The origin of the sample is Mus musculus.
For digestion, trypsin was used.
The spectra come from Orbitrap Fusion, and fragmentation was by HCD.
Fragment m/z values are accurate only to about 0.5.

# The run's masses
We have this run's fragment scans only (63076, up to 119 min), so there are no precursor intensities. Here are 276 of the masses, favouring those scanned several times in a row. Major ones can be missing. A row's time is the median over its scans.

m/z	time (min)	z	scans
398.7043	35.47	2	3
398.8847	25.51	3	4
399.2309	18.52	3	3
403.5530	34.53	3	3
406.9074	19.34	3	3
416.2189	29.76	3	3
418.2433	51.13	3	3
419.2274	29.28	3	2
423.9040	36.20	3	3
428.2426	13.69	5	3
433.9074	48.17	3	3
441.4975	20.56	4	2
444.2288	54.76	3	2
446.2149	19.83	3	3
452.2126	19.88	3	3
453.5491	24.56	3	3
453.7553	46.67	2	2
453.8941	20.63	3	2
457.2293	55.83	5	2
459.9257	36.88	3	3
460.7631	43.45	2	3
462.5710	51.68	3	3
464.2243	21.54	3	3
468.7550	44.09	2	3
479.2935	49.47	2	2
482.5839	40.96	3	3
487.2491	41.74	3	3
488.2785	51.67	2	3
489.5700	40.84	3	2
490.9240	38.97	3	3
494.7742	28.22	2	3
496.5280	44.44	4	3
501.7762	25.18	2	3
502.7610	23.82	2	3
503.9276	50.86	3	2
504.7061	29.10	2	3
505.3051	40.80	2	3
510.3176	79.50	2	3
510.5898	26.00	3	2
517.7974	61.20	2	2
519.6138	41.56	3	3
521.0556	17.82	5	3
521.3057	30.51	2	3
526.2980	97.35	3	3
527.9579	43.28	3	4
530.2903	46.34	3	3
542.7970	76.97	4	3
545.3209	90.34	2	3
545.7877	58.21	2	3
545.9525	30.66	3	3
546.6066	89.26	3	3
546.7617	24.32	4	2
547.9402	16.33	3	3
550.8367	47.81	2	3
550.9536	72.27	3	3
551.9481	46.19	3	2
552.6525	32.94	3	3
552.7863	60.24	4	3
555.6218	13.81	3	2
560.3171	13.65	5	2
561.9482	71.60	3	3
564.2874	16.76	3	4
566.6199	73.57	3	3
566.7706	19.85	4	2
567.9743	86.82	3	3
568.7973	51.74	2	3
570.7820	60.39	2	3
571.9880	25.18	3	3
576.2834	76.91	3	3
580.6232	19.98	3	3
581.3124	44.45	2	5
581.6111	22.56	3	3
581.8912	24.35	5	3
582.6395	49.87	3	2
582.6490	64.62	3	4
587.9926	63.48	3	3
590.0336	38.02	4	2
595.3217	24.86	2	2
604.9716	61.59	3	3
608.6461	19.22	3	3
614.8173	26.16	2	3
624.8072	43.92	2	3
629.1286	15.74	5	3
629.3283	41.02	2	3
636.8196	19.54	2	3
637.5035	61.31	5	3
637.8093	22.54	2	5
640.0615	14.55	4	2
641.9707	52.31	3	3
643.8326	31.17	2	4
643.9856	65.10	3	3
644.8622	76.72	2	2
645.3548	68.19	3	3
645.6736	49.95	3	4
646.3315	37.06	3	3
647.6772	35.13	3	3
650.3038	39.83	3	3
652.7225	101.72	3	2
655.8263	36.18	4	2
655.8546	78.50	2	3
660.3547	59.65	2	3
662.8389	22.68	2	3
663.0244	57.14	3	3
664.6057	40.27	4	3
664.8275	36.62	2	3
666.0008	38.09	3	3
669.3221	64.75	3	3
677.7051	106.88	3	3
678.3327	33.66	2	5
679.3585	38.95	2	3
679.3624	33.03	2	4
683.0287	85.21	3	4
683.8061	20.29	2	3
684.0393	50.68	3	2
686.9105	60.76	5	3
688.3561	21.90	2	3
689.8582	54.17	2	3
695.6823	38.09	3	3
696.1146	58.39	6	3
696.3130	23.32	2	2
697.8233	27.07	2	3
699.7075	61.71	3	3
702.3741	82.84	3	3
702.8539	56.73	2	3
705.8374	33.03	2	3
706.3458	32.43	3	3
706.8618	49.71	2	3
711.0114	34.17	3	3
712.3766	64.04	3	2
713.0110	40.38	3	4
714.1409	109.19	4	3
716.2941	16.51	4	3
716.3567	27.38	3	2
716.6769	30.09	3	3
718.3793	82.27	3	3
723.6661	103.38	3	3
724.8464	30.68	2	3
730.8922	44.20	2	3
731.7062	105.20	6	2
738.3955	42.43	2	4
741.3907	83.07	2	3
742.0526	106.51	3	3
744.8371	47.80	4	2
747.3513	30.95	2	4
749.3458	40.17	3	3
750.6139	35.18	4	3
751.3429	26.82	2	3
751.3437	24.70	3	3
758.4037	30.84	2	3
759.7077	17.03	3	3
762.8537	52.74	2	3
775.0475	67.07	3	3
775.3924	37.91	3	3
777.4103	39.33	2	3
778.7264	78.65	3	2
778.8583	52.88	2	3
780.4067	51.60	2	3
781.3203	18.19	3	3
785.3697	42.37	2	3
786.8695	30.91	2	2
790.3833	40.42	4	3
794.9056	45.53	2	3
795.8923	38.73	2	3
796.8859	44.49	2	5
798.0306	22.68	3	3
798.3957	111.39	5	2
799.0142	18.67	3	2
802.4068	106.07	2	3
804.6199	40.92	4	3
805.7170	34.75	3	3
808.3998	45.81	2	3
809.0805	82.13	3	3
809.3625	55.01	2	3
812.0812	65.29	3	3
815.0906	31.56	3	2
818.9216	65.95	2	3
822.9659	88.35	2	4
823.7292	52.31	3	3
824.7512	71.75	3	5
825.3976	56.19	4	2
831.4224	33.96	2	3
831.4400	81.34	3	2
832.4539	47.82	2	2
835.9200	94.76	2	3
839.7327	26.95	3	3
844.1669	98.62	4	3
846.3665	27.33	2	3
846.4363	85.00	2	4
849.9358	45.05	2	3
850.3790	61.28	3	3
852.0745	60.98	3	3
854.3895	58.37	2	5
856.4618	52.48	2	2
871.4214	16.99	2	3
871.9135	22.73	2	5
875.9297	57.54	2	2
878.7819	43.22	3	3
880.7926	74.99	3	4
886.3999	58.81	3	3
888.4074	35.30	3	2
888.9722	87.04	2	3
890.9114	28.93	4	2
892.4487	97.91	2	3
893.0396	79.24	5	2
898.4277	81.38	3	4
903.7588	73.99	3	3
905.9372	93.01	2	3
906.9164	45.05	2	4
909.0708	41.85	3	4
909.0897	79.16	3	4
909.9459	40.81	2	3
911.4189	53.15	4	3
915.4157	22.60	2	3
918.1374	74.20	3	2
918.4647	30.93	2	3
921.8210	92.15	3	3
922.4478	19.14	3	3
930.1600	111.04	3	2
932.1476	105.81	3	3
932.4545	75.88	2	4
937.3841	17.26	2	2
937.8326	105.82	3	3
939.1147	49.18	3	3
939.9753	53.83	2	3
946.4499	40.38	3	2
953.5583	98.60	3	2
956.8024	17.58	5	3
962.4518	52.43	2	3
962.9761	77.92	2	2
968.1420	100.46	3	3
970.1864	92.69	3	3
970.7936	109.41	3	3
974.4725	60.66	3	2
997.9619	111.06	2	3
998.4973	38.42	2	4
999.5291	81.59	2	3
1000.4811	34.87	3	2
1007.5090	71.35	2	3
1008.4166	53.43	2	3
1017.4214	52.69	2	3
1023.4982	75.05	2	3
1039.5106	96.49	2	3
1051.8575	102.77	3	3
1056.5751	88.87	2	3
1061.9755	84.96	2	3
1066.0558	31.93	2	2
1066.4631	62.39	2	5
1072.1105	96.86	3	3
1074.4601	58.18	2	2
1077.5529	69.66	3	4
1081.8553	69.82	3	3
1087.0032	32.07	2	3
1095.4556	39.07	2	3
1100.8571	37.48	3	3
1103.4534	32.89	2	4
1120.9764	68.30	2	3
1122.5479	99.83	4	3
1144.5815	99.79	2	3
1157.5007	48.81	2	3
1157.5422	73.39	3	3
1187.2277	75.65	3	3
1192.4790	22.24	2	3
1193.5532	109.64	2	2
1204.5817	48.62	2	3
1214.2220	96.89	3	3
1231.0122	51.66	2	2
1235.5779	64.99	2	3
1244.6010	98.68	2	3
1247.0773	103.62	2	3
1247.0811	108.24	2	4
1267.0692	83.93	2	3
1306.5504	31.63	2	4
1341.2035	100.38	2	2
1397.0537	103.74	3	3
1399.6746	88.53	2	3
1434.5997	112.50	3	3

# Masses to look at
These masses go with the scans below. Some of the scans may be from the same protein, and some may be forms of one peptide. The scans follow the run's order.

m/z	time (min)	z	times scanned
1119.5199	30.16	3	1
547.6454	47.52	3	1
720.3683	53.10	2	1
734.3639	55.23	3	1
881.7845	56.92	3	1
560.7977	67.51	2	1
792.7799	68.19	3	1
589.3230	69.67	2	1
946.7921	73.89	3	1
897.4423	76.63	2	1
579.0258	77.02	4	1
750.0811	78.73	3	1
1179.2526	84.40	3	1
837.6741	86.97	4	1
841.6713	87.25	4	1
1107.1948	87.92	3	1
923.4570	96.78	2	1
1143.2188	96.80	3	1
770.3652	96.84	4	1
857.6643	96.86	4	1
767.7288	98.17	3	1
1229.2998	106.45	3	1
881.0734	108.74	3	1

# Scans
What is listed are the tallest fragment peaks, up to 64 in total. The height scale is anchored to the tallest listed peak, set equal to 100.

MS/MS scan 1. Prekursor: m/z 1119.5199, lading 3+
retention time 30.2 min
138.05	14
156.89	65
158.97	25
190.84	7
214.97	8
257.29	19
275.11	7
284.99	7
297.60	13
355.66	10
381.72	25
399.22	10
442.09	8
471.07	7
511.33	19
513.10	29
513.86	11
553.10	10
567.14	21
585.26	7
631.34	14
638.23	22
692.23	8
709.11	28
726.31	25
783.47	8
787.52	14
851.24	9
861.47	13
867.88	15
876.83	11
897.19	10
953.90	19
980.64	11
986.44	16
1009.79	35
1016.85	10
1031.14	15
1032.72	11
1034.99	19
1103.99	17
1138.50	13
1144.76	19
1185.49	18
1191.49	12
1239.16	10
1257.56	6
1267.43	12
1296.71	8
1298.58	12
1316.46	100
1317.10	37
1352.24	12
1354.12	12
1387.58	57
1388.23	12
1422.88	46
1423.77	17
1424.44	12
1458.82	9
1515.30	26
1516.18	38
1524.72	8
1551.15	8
Proposed sequence: AANANAAAAPSTASVAAPDSDAGGGGGPGTRGSGSGSASR
Chance of being right: 0.90
From: Transcriptional repressor scratch 1 (Scrt1, Q99M85)
Fragment matches: 156.89: y1-H2O | 257.29: b3 or b6^2 | 442.09: b5 | 513.10: b6 | 567.14: b7-NH3 | 585.26: b14^2 | 638.23: b8-NH3 | 726.31: b9 | 867.88: y21^2 | 1009.79: y24^2 | 1138.50: y27^2 | 1267.43: y30^2 | 1296.71: b31^2 | 1316.46: y31^2 | 1387.58: y33^2 | 1388.23: b34-H2O^2 | 1422.88: y34^2 | 1515.30: y36^2 | 1551.15: y37^2

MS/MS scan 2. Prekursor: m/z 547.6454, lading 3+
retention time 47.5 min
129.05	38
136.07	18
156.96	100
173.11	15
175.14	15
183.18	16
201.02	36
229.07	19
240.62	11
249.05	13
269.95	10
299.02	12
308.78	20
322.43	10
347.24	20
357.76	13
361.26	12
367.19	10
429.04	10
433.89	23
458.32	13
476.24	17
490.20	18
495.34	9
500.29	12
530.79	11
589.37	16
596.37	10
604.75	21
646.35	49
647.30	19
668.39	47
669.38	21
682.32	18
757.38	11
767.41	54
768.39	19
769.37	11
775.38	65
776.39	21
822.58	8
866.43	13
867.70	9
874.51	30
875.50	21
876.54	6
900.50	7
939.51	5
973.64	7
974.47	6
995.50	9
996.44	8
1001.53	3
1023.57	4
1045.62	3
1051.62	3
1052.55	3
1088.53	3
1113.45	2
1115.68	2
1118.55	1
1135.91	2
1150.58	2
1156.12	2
Proposed sequence: VKGQSPAVVEVAESLK
Chance of being right: 0.99
From: 3',5'-cyclic-AMP phosphodiesterase 4A (Pde4a, O89084)
Fragment matches: 129.05: y1-H2O | 347.24: y3 | 433.89: b9^2 | 458.32: y4-H2O | 476.24: y4 | 500.29: b5 | 646.35: y6 | 647.30: y6 iso1 | 668.39: b7 | 669.38: b7 iso1 | 682.32: b14-H2O^2 | 757.38: y7-H2O | 767.41: b8 | 768.39: b8 iso1 | 775.38: y7 | 776.39: y7 iso1 | 866.43: b9 | 874.51: y8 | 875.50: y8 iso1 | 973.64: y9 | 995.50: b10

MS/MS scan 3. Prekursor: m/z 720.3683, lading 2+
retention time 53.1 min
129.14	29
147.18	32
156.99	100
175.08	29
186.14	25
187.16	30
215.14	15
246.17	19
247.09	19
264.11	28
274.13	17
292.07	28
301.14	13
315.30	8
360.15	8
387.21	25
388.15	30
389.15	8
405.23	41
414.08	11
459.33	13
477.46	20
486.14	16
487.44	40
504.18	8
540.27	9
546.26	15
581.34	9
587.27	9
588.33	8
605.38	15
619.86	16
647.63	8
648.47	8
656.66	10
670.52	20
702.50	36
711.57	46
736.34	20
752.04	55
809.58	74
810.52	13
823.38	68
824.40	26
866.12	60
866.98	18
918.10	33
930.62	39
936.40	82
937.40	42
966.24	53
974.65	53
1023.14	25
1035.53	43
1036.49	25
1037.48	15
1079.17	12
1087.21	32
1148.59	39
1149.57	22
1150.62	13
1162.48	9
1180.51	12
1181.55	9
Proposed sequence: QYLVLSMQSSQR
Chance of being right: 0.99
From: Prepronociceptin (Pnoc, Q64387)
Fragment matches: 156.99: y1-H2O | 175.08: y1 | 264.11: a2 | 274.13: b2-H2O | 292.07: b2 | 387.21: b3-H2O | 388.15: b3-NH3 | 389.15: b3-NH3 iso1 | 405.23: b3 | 504.18: b4 | 587.27: y5-H2O | 605.38: y5 | 711.57: precursor-H2O^2 | 736.34: y6 | 823.38: y7 | 824.40: y7 iso1 | 936.40: y8 | 937.40: y8 iso1 | 1035.53: y9 | 1036.49: y9 iso1 | 1148.59: y10 | 1149.57: y10 iso1

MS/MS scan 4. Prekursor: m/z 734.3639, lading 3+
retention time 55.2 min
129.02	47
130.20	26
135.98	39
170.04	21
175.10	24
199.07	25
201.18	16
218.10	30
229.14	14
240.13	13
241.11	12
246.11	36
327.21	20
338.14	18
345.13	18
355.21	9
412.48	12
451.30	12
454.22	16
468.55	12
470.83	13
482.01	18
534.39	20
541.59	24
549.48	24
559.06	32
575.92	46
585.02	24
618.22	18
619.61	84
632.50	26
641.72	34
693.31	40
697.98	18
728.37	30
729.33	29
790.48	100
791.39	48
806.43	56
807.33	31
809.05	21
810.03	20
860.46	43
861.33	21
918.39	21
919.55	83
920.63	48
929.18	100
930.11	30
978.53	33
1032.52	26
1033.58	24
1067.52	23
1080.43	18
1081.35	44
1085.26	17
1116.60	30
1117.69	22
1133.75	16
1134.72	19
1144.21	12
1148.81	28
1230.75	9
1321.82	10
Proposed sequence: NMVHCADLSNPTKPLELYR
Chance of being right: 0.99
From: 3',5'-cyclic-AMP phosphodiesterase 4A (Pde4a, O89084)
Fragment matches: 135.98: Y immonium | 175.10: y1 | 218.10: a2 | 229.14: b2-NH3 | 246.11: b2 | 327.21: b3-H2O | 338.14: y2 | 345.13: b3 | 451.30: y3 | 454.22: a4 | 482.01: b4 | 534.39: b10-H2O^2 | 541.59: b15^3 | 559.06: y9^2 | 585.02: b5 | 619.61: y16^3 | 693.31: y5 | 728.37: precursor-H2O^3 | 790.48: y6 | 791.39: y6 iso1 | 809.05: y14^2 | 860.46: y15^2 | 918.39: y7 | 929.18: y16^2 | 978.53: y17^2 | 1067.52: b10-H2O | 1085.26: b10 | 1116.60: y9 | 1117.69: y9 iso1 | 1230.75: y10

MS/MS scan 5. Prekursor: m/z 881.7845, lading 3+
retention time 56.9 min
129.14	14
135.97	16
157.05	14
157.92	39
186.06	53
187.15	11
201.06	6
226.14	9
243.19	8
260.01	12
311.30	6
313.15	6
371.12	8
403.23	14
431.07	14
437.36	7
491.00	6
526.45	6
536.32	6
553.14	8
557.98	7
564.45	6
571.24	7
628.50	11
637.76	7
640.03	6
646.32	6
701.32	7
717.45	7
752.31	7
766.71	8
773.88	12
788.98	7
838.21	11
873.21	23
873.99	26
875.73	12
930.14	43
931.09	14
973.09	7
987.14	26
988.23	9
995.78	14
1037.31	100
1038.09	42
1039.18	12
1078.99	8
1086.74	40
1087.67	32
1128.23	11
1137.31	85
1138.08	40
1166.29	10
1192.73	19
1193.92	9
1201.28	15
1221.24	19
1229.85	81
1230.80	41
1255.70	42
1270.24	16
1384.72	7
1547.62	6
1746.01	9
Proposed sequence: NAGQTVTIIAQYKPEEYSRFEAK
Chance of being right: 0.90
From: Disks large homolog 4 (Dlg4, Q62108)
Fragment matches: 129.14: y1-H2O | 135.97: Y immonium | 157.92: a2 | 186.06: b2 | 201.06: y2-NH3 | 226.14: b3-NH3 | 243.19: b3 | 371.12: b4 | 571.24: b6 | 628.50: y10^2 | 717.45: b19^3 | 766.71: b20^3 | 773.88: y12^2 | 838.21: y13^2 | 875.73: precursor-H2O^3 | 930.14: y15^2 | 1037.31: y17^2 | 1086.74: y18^2 | 1128.23: y19-H2O^2 | 1137.31: y19^2 | 1201.28: y20^2 | 1229.85: y21^2 | 1255.70: y10 | 1746.01: y14

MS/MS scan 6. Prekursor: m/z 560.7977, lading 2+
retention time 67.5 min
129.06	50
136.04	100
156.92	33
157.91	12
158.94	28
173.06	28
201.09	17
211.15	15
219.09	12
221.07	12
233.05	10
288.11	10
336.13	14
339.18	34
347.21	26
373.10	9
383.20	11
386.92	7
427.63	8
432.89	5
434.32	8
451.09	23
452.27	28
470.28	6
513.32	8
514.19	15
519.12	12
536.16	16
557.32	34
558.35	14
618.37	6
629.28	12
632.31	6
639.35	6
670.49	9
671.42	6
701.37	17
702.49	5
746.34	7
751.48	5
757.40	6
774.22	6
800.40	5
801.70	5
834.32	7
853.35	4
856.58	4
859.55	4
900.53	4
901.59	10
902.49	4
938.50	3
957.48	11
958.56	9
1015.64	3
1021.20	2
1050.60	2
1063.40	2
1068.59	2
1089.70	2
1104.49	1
Proposed sequence: YGDDLPIKLS
Chance of being right: 0.99
From: Exonuclease 3'-5' domain-containing protein 2 (Exd2, Q8VEG4)
Fragment matches: 201.09: y2-H2O | 219.09: y2 | 221.07: b2 | 336.13: b3 | 347.21: y3 | 451.09: b4 | 470.28: y9-H2O^2 | 536.16: a5 | 557.32: y5 | 558.35: y5 iso1 | 670.49: y6 | 746.34: a7 | 774.22: b7 | 900.53: y8 | 957.48: y9 | 1015.64: b9

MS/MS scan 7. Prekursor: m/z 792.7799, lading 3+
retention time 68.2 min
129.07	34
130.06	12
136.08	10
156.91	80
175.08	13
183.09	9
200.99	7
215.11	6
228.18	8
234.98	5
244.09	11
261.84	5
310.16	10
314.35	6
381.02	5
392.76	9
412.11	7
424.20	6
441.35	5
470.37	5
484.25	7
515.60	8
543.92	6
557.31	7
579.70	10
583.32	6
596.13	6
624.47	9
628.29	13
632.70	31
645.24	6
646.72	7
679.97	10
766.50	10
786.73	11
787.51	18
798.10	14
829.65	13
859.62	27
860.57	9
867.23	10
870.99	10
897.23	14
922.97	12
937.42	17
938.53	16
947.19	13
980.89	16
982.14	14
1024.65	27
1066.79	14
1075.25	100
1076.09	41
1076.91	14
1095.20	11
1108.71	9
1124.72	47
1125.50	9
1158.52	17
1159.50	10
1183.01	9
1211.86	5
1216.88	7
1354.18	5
Proposed sequence: KVTSSGVLLLDNYSDRIQVLR
Chance of being right: 0.99
From: 3',5'-cyclic-AMP phosphodiesterase 4A (Pde4a, O89084)
Fragment matches: 136.08: Y immonium | 156.91: y1-H2O | 175.08: y1 | 228.18: b2 | 392.76: y6^2 | 557.31: b11^2 | 628.29: y5 | 632.70: y10^2 | 766.50: y6-H2O | 786.73: precursor-H2O^3 | 859.62: y14^2 | 922.97: b17-NH3^2 or b17-H2O^2 | 937.42: y16^2 | 980.89: y17^2 | 1024.65: y18^2 | 1075.25: y19^2 | 1124.72: y20^2

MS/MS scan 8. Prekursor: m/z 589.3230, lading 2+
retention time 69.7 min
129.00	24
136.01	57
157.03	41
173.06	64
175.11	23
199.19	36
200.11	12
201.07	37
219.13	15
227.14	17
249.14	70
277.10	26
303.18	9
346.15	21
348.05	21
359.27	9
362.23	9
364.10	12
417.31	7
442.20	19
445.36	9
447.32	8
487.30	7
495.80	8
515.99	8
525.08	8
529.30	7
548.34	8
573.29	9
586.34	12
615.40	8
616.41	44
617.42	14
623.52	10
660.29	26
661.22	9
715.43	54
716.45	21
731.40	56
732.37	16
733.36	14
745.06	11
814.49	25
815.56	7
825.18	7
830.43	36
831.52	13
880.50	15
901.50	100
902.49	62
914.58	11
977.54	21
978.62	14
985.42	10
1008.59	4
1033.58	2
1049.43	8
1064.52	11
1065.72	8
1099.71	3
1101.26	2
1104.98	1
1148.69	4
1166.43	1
Proposed sequence: SLFVASMGPLR
Chance of being right: 0.99
From: RIKEN cDNA B630019K06 gene (B630019K06Rik, Q7TNS5)
Fragment matches: 157.03: y1-H2O | 173.06: a2 | 175.11: y1 | 201.07: b2 | 348.05: b3 | 442.20: y4 | 447.32: b4 | 573.29: y5 | 660.29: y6 | 661.22: y6 iso1 | 731.40: y7 | 732.37: y7 iso1 | 830.43: y8 | 831.52: y8 iso1 | 977.54: y9 | 978.62: y9 iso1 | 985.42: b10-H2O

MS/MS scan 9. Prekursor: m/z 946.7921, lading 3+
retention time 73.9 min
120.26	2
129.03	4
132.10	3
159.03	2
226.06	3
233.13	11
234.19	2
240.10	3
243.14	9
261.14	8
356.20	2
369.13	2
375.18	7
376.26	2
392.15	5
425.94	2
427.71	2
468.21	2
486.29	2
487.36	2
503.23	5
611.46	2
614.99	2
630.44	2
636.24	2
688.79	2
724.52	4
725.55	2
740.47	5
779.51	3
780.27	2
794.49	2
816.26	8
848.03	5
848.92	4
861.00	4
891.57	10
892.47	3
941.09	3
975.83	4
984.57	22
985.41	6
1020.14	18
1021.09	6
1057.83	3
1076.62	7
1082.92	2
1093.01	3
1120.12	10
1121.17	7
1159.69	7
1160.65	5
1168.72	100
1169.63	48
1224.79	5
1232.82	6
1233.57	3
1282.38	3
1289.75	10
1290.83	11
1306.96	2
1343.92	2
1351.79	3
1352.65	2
Proposed sequence: FLNQPSLAWSSQPQSGRDDIYWSR
Chance of being right: 0.99
From: Junctional cadherin 5-associated protein (Jcad, Q5DTX6)
Fragment matches: 159.03: W immonium | 233.13: a2 | 243.14: b2-H2O | 261.14: b2 | 375.18: b3 | 376.26: b3 iso1 | 503.23: b4 | 724.52: y5 | 725.55: y5 iso1 | 740.47: y12^2 | 779.51: y20^3 | 848.03: y14^2 | 891.57: y15^2 | 984.57: y16^2 | 1020.14: y17^2 | 1076.62: y18^2 | 1120.12: y19^2 | 1159.69: y20-H2O^2 | 1168.72: y20^2 | 1232.82: y21^2 | 1289.75: y22^2

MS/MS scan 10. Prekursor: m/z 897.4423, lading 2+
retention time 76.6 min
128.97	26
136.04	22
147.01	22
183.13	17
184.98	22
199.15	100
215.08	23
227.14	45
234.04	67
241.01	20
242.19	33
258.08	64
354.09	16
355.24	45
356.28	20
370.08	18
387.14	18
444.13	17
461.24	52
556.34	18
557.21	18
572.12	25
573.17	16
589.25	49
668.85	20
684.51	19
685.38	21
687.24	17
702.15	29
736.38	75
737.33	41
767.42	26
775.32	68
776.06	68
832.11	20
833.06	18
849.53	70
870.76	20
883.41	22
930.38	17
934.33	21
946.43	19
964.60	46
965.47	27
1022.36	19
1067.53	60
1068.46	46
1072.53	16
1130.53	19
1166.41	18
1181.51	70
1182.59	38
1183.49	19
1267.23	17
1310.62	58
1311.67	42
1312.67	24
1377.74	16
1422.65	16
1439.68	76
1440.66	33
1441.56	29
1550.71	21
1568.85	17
Proposed sequence: LLQEENCDIFQNLSK
Chance of being right: 0.99
From: 3',5'-cyclic-AMP phosphodiesterase 4A (Pde4a, O89084)
Fragment matches: 147.01: y1 | 199.15: a2 | 227.14: b2 | 234.04: y2 | 355.24: b3 | 461.24: y4 | 589.25: y5 | 736.38: y6 | 737.33: y6 iso1 | 832.11: y14-H2O^2 | 849.53: y7 | 946.43: y8-H2O | 964.60: y8 | 965.47: y8 iso1 | 1067.53: y9 | 1068.46: y9 iso1 | 1181.51: y10 | 1182.59: y10 iso1 | 1310.62: y11 | 1311.67: y11 iso1 | 1422.65: y12-NH3 | 1439.68: y12 | 1440.66: y12 iso1 | 1550.71: y13-NH3

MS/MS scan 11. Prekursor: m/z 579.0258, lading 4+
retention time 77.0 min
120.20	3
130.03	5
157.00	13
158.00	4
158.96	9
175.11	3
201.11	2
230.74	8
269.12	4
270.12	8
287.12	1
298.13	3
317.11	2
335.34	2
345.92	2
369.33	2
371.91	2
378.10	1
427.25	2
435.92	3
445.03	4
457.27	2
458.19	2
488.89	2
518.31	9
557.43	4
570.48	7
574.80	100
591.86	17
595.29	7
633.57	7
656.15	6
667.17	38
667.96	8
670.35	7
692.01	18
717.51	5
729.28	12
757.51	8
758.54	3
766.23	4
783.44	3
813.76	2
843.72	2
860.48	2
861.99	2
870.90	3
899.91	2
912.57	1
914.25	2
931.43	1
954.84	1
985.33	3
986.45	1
Proposed sequence: QWTDRIMAEFFQQGDRER
Chance of being right: 0.99
From: 3',5'-cyclic-AMP phosphodiesterase 4A (Pde4a, O89084)
Fragment matches: 120.20: F immonium | 157.00: y1-H2O | 158.96: W immonium | 175.11: y1 | 230.74: y3^2 | 298.13: b2-NH3 | 518.31: y8^2 | 574.80: precursor-H2O^4 | 591.86: y9^2 | 667.17: y16^3 | 670.35: b5-NH3 | 692.01: y11^2 | 729.28: y17^3 | 757.51: y12^2 | 783.44: b6-NH3

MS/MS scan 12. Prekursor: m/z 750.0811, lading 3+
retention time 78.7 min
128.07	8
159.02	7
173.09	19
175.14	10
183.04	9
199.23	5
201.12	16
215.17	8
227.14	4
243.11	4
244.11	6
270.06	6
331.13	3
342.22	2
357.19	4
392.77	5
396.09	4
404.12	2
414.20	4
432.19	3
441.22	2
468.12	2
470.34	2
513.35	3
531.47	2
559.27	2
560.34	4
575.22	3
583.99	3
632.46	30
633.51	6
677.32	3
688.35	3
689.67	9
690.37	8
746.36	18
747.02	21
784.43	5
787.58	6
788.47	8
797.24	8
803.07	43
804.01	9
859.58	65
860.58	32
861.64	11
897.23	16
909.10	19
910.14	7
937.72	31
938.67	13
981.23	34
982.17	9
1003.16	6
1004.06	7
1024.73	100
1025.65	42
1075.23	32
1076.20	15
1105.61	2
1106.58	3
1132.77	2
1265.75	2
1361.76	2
Against scan 7, this peptide measures about 128.10 Da lighter. Recurring here: that scan's y1, y6^2, y10^2, y14^2, y16^2, y18^2 and y19^2.
Proposed sequence: VTSSGVLLLDNYSDRIQVLR
Chance of being right: 0.99
From: 3',5'-cyclic-AMP phosphodiesterase 4A (Pde4a, O89084)
Fragment matches: 173.09: a2 | 175.14: y1 | 183.04: b2-H2O | 201.12: b2 | 357.19: b4-H2O | 392.77: y6^2 | 414.20: b5-H2O | 432.19: b5 | 513.35: b6-H2O | 531.47: b6 | 632.46: y10^2 | 689.67: y11^2 | 746.36: y12^2 | 784.43: y6 | 803.07: y13^2 | 859.58: y14^2 | 909.10: y15^2 | 937.72: y16^2 | 981.23: y17^2 or b18^2 | 1024.73: y18^2 | 1075.23: y19^2

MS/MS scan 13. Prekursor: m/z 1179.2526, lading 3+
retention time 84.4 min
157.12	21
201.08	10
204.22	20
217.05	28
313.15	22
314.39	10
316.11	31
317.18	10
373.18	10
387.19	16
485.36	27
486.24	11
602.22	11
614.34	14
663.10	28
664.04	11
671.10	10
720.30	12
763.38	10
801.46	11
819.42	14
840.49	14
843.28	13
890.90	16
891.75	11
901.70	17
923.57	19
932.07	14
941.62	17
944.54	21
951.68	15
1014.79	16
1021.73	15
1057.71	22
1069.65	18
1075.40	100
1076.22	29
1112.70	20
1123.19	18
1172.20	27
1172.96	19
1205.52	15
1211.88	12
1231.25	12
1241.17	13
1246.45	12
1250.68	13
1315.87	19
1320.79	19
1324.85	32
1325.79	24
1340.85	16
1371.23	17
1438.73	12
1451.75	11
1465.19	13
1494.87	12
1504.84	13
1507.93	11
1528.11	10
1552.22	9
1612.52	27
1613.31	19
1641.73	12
Proposed sequence: LAQPPEFYEEAKLDDTSYNPGLLTTQEPAIGK
Chance of being right: 0.90
From: Junctional cadherin 5-associated protein (Jcad, Q5DTX6)
Fragment matches: 157.12: a2 or b3^2 | 204.22: y2 | 313.15: b3 | 485.36: y5 | 486.24: y5 iso1 | 614.34: y6 | 663.10: y13^2 | 801.46: y15^2 | 843.28: y8 | 944.54: y9 | 1057.71: y10 | 1075.40: y29^3 or b9 | 1231.25: y23^2 or b22-H2O^2 | 1324.85: y13 | 1325.79: y13 iso1 | 1438.73: y14 | 1612.52: y29^2

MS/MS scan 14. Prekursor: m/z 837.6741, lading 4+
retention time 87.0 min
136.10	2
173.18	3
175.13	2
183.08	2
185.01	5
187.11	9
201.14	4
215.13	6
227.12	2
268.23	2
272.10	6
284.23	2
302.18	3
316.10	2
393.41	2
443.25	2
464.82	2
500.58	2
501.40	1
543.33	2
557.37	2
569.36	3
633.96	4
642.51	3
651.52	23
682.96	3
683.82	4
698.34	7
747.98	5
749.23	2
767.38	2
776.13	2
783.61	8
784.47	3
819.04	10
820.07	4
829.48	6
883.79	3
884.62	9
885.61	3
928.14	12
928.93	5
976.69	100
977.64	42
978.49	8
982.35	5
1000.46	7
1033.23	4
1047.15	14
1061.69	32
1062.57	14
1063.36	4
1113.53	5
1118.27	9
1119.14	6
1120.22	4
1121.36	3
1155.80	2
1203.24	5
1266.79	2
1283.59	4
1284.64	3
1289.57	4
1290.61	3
Proposed sequence: TLSPSEEAQGLLGLPSMAAEVEAPRDHLAAMR
Chance of being right: 0.99
From: 3',5'-cyclic-AMP phosphodiesterase 4A (Pde4a, O89084)
Fragment matches: 175.13: y1 | 187.11: a2 | 215.13: b2 | 284.23: b3-H2O | 302.18: b3 | 569.36: y10^2 | 633.96: y11^2 | 651.52: y18^3 | 698.34: y6 | 783.61: y14^2 or y22^3 | 819.04: y15^2 | 884.62: y16^2 | 928.14: y17^2 | 976.69: y18^2 | 982.35: b10-H2O | 1000.46: b10 | 1061.69: y20^2 | 1113.53: b11 | 1118.27: y21^2 | 1203.24: y23^2 | 1283.59: b13 | 1284.64: b13 iso1

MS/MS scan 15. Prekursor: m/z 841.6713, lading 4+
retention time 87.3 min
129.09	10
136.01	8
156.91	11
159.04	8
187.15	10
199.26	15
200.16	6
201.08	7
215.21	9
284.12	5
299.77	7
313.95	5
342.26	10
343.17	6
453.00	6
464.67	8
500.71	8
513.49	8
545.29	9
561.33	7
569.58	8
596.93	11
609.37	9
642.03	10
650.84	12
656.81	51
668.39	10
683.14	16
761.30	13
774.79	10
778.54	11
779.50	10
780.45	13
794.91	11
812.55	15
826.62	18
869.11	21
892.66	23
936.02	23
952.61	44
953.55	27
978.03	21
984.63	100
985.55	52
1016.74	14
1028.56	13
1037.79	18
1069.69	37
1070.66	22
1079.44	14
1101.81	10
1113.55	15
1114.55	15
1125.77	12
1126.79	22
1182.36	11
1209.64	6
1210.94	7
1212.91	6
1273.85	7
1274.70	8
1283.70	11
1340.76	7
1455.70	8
Against scan 14, this peptide measures about 15.99 Da heavier. Recurring here: scan 14's b2, b11, b13 and y10^2. Shifted by that mass, divided by the ion's charge: that scan's y16^2 to 892.66, y18^2 to 984.63, y18^3 to 656.81, y20^2 to 1069.69, y23^2 to 1210.94.
Proposed sequence: TLSPSEEAQGLLGLPSM(+15.99)AAEVEAPRDHLAAMR
Chance of being right: 0.55
Not ruled out: TLSPSEEAQGLLGLPSMAAEVEAPRDHLAAM(+15.99)R, probability 0.35
From: 3',5'-cyclic-AMP phosphodiesterase 4A (Pde4a, O89084)
Fragment matches (top candidate): 187.15: a2 | 215.21: b2 | 284.12: b3-H2O | 500.71: b10^2 | 561.33: y5 | 569.58: y10^2 | 656.81: y18^3 | 892.66: y16^2 | 952.61: y8-NH3 | 953.55: y8-NH3 iso1 | 984.63: y18^2 | 1069.69: y20^2 | 1113.55: b11 | 1209.64: b12-NH3 | 1210.94: y23^2 | 1283.70: b13

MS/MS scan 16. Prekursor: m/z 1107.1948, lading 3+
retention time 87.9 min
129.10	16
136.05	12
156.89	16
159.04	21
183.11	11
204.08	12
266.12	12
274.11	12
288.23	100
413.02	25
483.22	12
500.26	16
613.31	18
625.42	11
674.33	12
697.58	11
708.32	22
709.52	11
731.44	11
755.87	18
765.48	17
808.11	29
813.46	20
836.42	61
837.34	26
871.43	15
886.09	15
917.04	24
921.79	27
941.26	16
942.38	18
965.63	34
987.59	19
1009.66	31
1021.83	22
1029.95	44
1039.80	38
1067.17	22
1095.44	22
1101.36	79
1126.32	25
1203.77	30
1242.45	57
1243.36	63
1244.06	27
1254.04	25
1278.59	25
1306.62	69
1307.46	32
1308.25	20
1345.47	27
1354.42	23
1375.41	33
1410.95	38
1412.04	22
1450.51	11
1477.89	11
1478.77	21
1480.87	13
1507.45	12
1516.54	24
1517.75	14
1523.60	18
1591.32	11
Proposed sequence: (-17.03)-QETASAHGAPEESAEAVGHSFSLETSILPDLR
Chance of being right: 0.99
From: 3',5'-cyclic-AMP phosphodiesterase 4A (Pde4a, O89084)
Fragment matches: 288.23: y2 | 413.02: b4 | 483.22: b5-NH3 or y4-NH3 | 500.26: y4 or b5 | 613.31: y5 | 708.32: b7 | 709.52: b7 iso1 | 765.48: b8 | 808.11: y14^2 | 813.46: y7 | 836.42: b9 | 837.34: b9 iso1 | 886.09: y16^2 | 921.79: y17^2 or b19^2 | 941.26: y27^3 or b28^3 | 965.63: b20^2 | 1021.83: y19^2 | 1029.95: b21-H2O^2 | 1101.36: precursor-H2O^3 | 1203.77: b24^2 | 1242.45: y23^2 | 1254.04: b25^2 | 1278.59: b13 | 1306.62: y25^2 | 1354.42: b27^2 | 1375.41: y26^2 | 1410.95: y27^2 or b28^2 | 1477.89: y13 | 1478.77: b15 | 1480.87: y29-H2O^2 | 1516.54: b30^2

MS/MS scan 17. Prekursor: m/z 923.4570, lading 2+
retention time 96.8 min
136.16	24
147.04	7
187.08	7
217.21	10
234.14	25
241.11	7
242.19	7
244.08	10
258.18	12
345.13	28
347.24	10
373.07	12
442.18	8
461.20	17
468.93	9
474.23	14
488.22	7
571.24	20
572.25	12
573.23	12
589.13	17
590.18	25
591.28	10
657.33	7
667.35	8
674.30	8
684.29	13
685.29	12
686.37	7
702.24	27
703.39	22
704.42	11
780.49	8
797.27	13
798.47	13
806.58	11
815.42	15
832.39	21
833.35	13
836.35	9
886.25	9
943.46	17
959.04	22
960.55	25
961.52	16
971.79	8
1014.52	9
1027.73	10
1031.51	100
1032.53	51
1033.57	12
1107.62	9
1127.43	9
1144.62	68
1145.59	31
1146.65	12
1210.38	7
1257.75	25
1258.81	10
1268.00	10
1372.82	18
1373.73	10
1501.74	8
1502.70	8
Proposed sequence: TDQEDLLAQELENLSK
Chance of being right: 0.99
From: 3',5'-cyclic-AMP phosphodiesterase 4A (Pde4a, O89084)
Fragment matches: 147.04: y1 | 217.21: b2 or y2-NH3 | 234.14: y2 | 345.13: b3 | 347.24: y3 | 461.20: y4 | 474.23: b4 | 571.24: b5-H2O | 589.13: b5 | 590.18: y5 | 591.28: y5 iso1 | 674.30: a6 | 684.29: b6-H2O | 702.24: b6 | 797.27: b7-H2O | 798.47: b7-NH3 | 832.39: y7 | 833.35: y7 iso1 | 886.25: b8 | 943.46: y8-NH3 | 960.55: y8 | 961.52: y8 iso1 | 1014.52: b9 | 1031.51: y9 | 1032.53: y9 iso1 | 1144.62: y10 | 1145.59: y10 iso1 | 1257.75: y11 | 1258.81: y11 iso1 | 1372.82: y12 | 1373.73: y12 iso1 | 1501.74: y13 | 1502.70: y13 iso1

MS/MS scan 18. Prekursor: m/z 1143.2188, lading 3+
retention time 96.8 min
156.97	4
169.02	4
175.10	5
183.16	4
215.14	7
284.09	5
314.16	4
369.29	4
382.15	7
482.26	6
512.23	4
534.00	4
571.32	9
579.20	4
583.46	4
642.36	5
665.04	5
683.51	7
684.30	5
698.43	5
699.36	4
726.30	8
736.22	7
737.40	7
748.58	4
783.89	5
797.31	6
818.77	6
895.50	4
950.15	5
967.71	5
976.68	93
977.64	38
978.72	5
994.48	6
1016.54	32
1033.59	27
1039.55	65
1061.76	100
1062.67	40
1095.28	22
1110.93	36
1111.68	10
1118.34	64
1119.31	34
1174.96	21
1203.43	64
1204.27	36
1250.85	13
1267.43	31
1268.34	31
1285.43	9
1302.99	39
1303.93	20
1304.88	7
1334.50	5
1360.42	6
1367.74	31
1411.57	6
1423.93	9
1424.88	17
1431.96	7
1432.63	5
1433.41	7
Compared with scan 14, the neutral mass is about 79.97 Da heavier. The peaks in common include scan 14's b2, y1, y6, y18^2, y20^2, y21^2 and y23^2. Moved by the same mass: scan 14's b3 to 382.15.
Proposed sequence: TLS(+79.97)PSEEAQGLLGLPSMAAEVEAPRDHLAAMR
Chance of being right: 0.85
Not ruled out: TLSPS(+79.97)EEAQGLLGLPSMAAEVEAPRDHLAAMR, probability 0.05
From: 3',5'-cyclic-AMP phosphodiesterase 4A (Pde4a, O89084)
Fragment matches (top candidate): 175.10: y1 | 215.14: b2 | 284.09: b3-H3PO4 | 382.15: b3 | 534.00: y9^2 | 698.43: y6 | 726.30: b7-H3PO4 | 797.31: b8-H3PO4 | 895.50: b8 | 976.68: y18^2 | 1016.54: y29^3 | 1061.76: y20^2 | 1110.93: precursor-H3PO4^3 | 1118.34: y21^2 | 1174.96: y22^2 | 1203.43: y23^2 | 1267.43: y24^2 | 1302.99: y25^2 | 1431.96: y27^2

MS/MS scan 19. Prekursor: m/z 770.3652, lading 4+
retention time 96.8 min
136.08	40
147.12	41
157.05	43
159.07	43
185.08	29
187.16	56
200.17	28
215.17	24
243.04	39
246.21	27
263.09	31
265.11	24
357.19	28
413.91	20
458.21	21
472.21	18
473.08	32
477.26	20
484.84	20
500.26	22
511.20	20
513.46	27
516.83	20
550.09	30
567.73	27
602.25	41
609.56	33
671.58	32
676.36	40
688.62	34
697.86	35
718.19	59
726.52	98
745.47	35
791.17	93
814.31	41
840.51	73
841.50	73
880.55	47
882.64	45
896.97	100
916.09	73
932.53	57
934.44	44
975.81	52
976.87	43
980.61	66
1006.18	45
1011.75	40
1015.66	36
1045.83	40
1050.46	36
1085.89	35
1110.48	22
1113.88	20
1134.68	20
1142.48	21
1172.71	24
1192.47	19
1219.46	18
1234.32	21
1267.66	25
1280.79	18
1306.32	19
Proposed sequence: LEQEFTECFSAIVEGDSFEEIYHKVK at M+1
Chance of being right: 0.99
From: Disks large homolog 4 (Dlg4, Q62108)
Fragment matches: 136.08: Y immonium | 147.12: y1 | 215.17: a2 | 243.04: b2 | 246.21: y2 | 357.19: y3-NH3 | 500.26: b4 | 511.20: y4 | 726.52: y12^2 | 791.17: y13^2 | 814.31: b14^2 | 840.51: y14^2 | 896.97: y15^2 | 932.53: y16^2 | 980.61: b8 | 1045.83: y8 | 1110.48: b9-NH3 | 1267.66: b11-H2O | 1280.79: y22-H2O^2

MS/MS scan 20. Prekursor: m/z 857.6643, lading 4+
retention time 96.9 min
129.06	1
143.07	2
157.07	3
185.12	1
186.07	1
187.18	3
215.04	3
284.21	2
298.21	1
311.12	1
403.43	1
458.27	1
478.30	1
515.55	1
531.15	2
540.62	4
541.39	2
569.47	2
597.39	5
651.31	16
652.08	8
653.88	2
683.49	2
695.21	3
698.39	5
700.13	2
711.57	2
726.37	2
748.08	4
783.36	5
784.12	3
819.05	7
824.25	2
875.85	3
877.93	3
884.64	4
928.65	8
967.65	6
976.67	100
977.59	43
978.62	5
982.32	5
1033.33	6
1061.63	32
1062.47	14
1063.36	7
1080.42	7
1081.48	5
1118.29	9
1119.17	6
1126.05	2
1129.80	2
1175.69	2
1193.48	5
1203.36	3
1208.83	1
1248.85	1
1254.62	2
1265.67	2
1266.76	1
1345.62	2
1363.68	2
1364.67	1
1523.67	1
Same neutral mass as scan 18, in a different charge state and at about the same time. The peaks in common include that scan's b2, y6, y18^2, y20^2, y21^2 and y23^2.
Proposed sequence: TLS(+79.97)PSEEAQGLLGLPSMAAEVEAPRDHLAAMR
Chance of being right: 0.90
Not ruled out: TLSPS(+79.97)EEAQGLLGLPSMAAEVEAPRDHLAAMR, probability 0.05
From: 3',5'-cyclic-AMP phosphodiesterase 4A (Pde4a, O89084)
Fragment matches (top candidate): 157.07: y1-H2O | 187.18: a2 | 215.04: b2 | 284.21: b3-H3PO4 | 651.31: y18^3 | 695.21: b6 | 698.39: y6 | 726.37: b7-H3PO4 | 748.08: y13^2 | 819.05: y15^2 | 824.25: b7 | 884.64: y16^2 | 976.67: y18^2 | 982.32: b10-H3PO4 | 1033.33: y19^2 | 1061.63: y20^2 | 1080.42: b10 | 1118.29: y21^2 | 1193.48: b11 | 1203.36: y23^2 | 1265.67: b13-H3PO4 | 1345.62: b13-H2O

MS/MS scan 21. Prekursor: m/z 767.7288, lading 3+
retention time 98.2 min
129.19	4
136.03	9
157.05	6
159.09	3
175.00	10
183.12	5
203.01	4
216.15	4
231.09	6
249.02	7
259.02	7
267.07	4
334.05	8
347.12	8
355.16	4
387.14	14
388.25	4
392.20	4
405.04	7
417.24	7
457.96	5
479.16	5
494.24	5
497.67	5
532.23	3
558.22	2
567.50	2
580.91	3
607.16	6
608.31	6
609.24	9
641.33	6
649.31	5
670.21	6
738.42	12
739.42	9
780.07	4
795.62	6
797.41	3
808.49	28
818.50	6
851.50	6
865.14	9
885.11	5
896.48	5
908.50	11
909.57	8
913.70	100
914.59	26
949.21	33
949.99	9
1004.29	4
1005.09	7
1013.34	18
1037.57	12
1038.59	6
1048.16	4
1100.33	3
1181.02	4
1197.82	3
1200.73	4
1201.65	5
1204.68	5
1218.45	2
Proposed sequence: EFQAPIGSEEGLRLLEDLER
Chance of being right: 0.99
From: Exonuclease 3'-5' domain-containing protein 2 (Exd2, Q8VEG4)
Fragment matches: 157.05: y1-H2O | 175.00: y1 | 249.02: a2 | 259.02: b2-H2O | 387.14: b3-H2O | 388.25: b3-H2O iso1 | 405.04: b3 | 417.24: y3 | 532.23: y4 | 609.24: y16^3 | 780.07: y13^2 | 808.49: y14^2 | 865.14: y15^2 | 913.70: y16^2 | 949.21: y17^2 | 1013.34: y18^2

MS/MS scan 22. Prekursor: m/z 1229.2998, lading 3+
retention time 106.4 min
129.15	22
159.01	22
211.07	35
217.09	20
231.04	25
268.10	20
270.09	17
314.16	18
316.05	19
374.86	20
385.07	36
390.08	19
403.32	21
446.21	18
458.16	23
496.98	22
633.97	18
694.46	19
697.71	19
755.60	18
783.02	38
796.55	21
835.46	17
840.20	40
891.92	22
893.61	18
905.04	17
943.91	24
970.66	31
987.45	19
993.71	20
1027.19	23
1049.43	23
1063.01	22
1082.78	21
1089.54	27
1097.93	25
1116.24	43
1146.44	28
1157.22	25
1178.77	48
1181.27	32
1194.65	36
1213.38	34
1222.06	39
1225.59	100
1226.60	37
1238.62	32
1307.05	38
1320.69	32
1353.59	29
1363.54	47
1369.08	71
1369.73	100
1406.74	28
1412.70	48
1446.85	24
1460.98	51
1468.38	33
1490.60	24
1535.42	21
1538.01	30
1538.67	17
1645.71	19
Proposed sequence: no peptide assigned

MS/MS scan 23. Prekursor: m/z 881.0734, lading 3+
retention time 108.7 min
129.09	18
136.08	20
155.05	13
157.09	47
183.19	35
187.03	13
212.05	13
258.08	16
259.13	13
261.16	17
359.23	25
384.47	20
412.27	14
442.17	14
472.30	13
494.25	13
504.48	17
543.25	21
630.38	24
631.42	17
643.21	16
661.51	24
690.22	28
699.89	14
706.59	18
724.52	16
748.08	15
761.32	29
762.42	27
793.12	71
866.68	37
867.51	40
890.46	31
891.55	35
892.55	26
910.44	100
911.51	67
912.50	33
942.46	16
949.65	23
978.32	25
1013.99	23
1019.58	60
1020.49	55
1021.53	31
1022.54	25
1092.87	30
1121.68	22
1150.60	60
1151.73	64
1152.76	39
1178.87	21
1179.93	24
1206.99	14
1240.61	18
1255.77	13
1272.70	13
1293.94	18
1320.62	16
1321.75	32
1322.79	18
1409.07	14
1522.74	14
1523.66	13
Proposed sequence: none found

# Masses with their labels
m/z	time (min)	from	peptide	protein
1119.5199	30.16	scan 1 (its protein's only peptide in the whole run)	AANANAAAAPSTASVAAPDSDAGGGGGPGTRGSGSGSASR	Scrt1 (rests on one peptide)
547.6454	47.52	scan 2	VKGQSPAVVEVAESLK	Pde4a
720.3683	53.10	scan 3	QYLVLSMQSSQR	Pnoc
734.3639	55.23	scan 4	NMVHCADLSNPTKPLELYR	Pde4a
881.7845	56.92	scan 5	NAGQTVTIIAQYKPEEYSRFEAK	Dlg4
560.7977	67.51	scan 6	YGDDLPIKLS	Exd2
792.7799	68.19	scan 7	KVTSSGVLLLDNYSDRIQVLR	Pde4a
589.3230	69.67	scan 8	SLFVASMGPLR	RIKEN cDNA B630019K06 gene (Q7TNS5)
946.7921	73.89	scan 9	FLNQPSLAWSSQPQSGRDDIYWSR	Jcad
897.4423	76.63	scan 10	LLQEENCDIFQNLSK	Pde4a
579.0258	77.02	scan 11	QWTDRIMAEFFQQGDRER	Pde4a
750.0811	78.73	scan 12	VTSSGVLLLDNYSDRIQVLR	Pde4a
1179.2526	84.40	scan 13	LAQPPEFYEEAKLDDTSYNPGLLTTQEPAIGK	Jcad
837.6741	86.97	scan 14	TLSPSEEAQGLLGLPSMAAEVEAPRDHLAAMR	Pde4a
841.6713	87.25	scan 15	TLSPSEEAQGLLGLPSM(+15.99)AAEVEAPRDHLAAMR (site uncertain)	Pde4a
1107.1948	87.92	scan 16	(-17.03)-QETASAHGAPEESAEAVGHSFSLETSILPDLR	Pde4a
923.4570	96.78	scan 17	TDQEDLLAQELENLSK	Pde4a
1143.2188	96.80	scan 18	TLS(+79.97)PSEEAQGLLGLPSMAAEVEAPRDHLAAMR (site uncertain)	Pde4a
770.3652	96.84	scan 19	LEQEFTECFSAIVEGDSFEEIYHKVK at M+1	Dlg4
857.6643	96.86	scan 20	TLS(+79.97)PSEEAQGLLGLPSMAAEVEAPRDHLAAMR (site uncertain)	Pde4a
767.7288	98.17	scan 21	EFQAPIGSEEGLRLLEDLER	Exd2
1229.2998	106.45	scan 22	unlabelled	-
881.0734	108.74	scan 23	unlabelled	-

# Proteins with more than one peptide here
- Scans 2, 4, 7, 10, 11, 12, 14, 15, 16, 17, 18 and 20: 9 peptides of 3',5'-cyclic-AMP phosphodiesterase 4A (Pde4a, O89084). These scans cover residues 345-360, 499-513, 550-607 and 736-815 of its 844 residues.
- Scans 5 and 19: 2 peptides of Disks large homolog 4 (Dlg4, Q62108). These scans cover residues 381-403 and 680-705 of its 724 residues.
- Scans 6 and 21: 2 peptides of Exonuclease 3'-5' domain-containing protein 2 (Exd2, Q8VEG4). These scans cover residues 509-528 and 641-650 of its 650 residues.
- Scans 9 and 13: 2 peptides of Junctional cadherin 5-associated protein (Jcad, Q5DTX6). These scans cover residues 93-116 and 439-470 of its 1320 residues.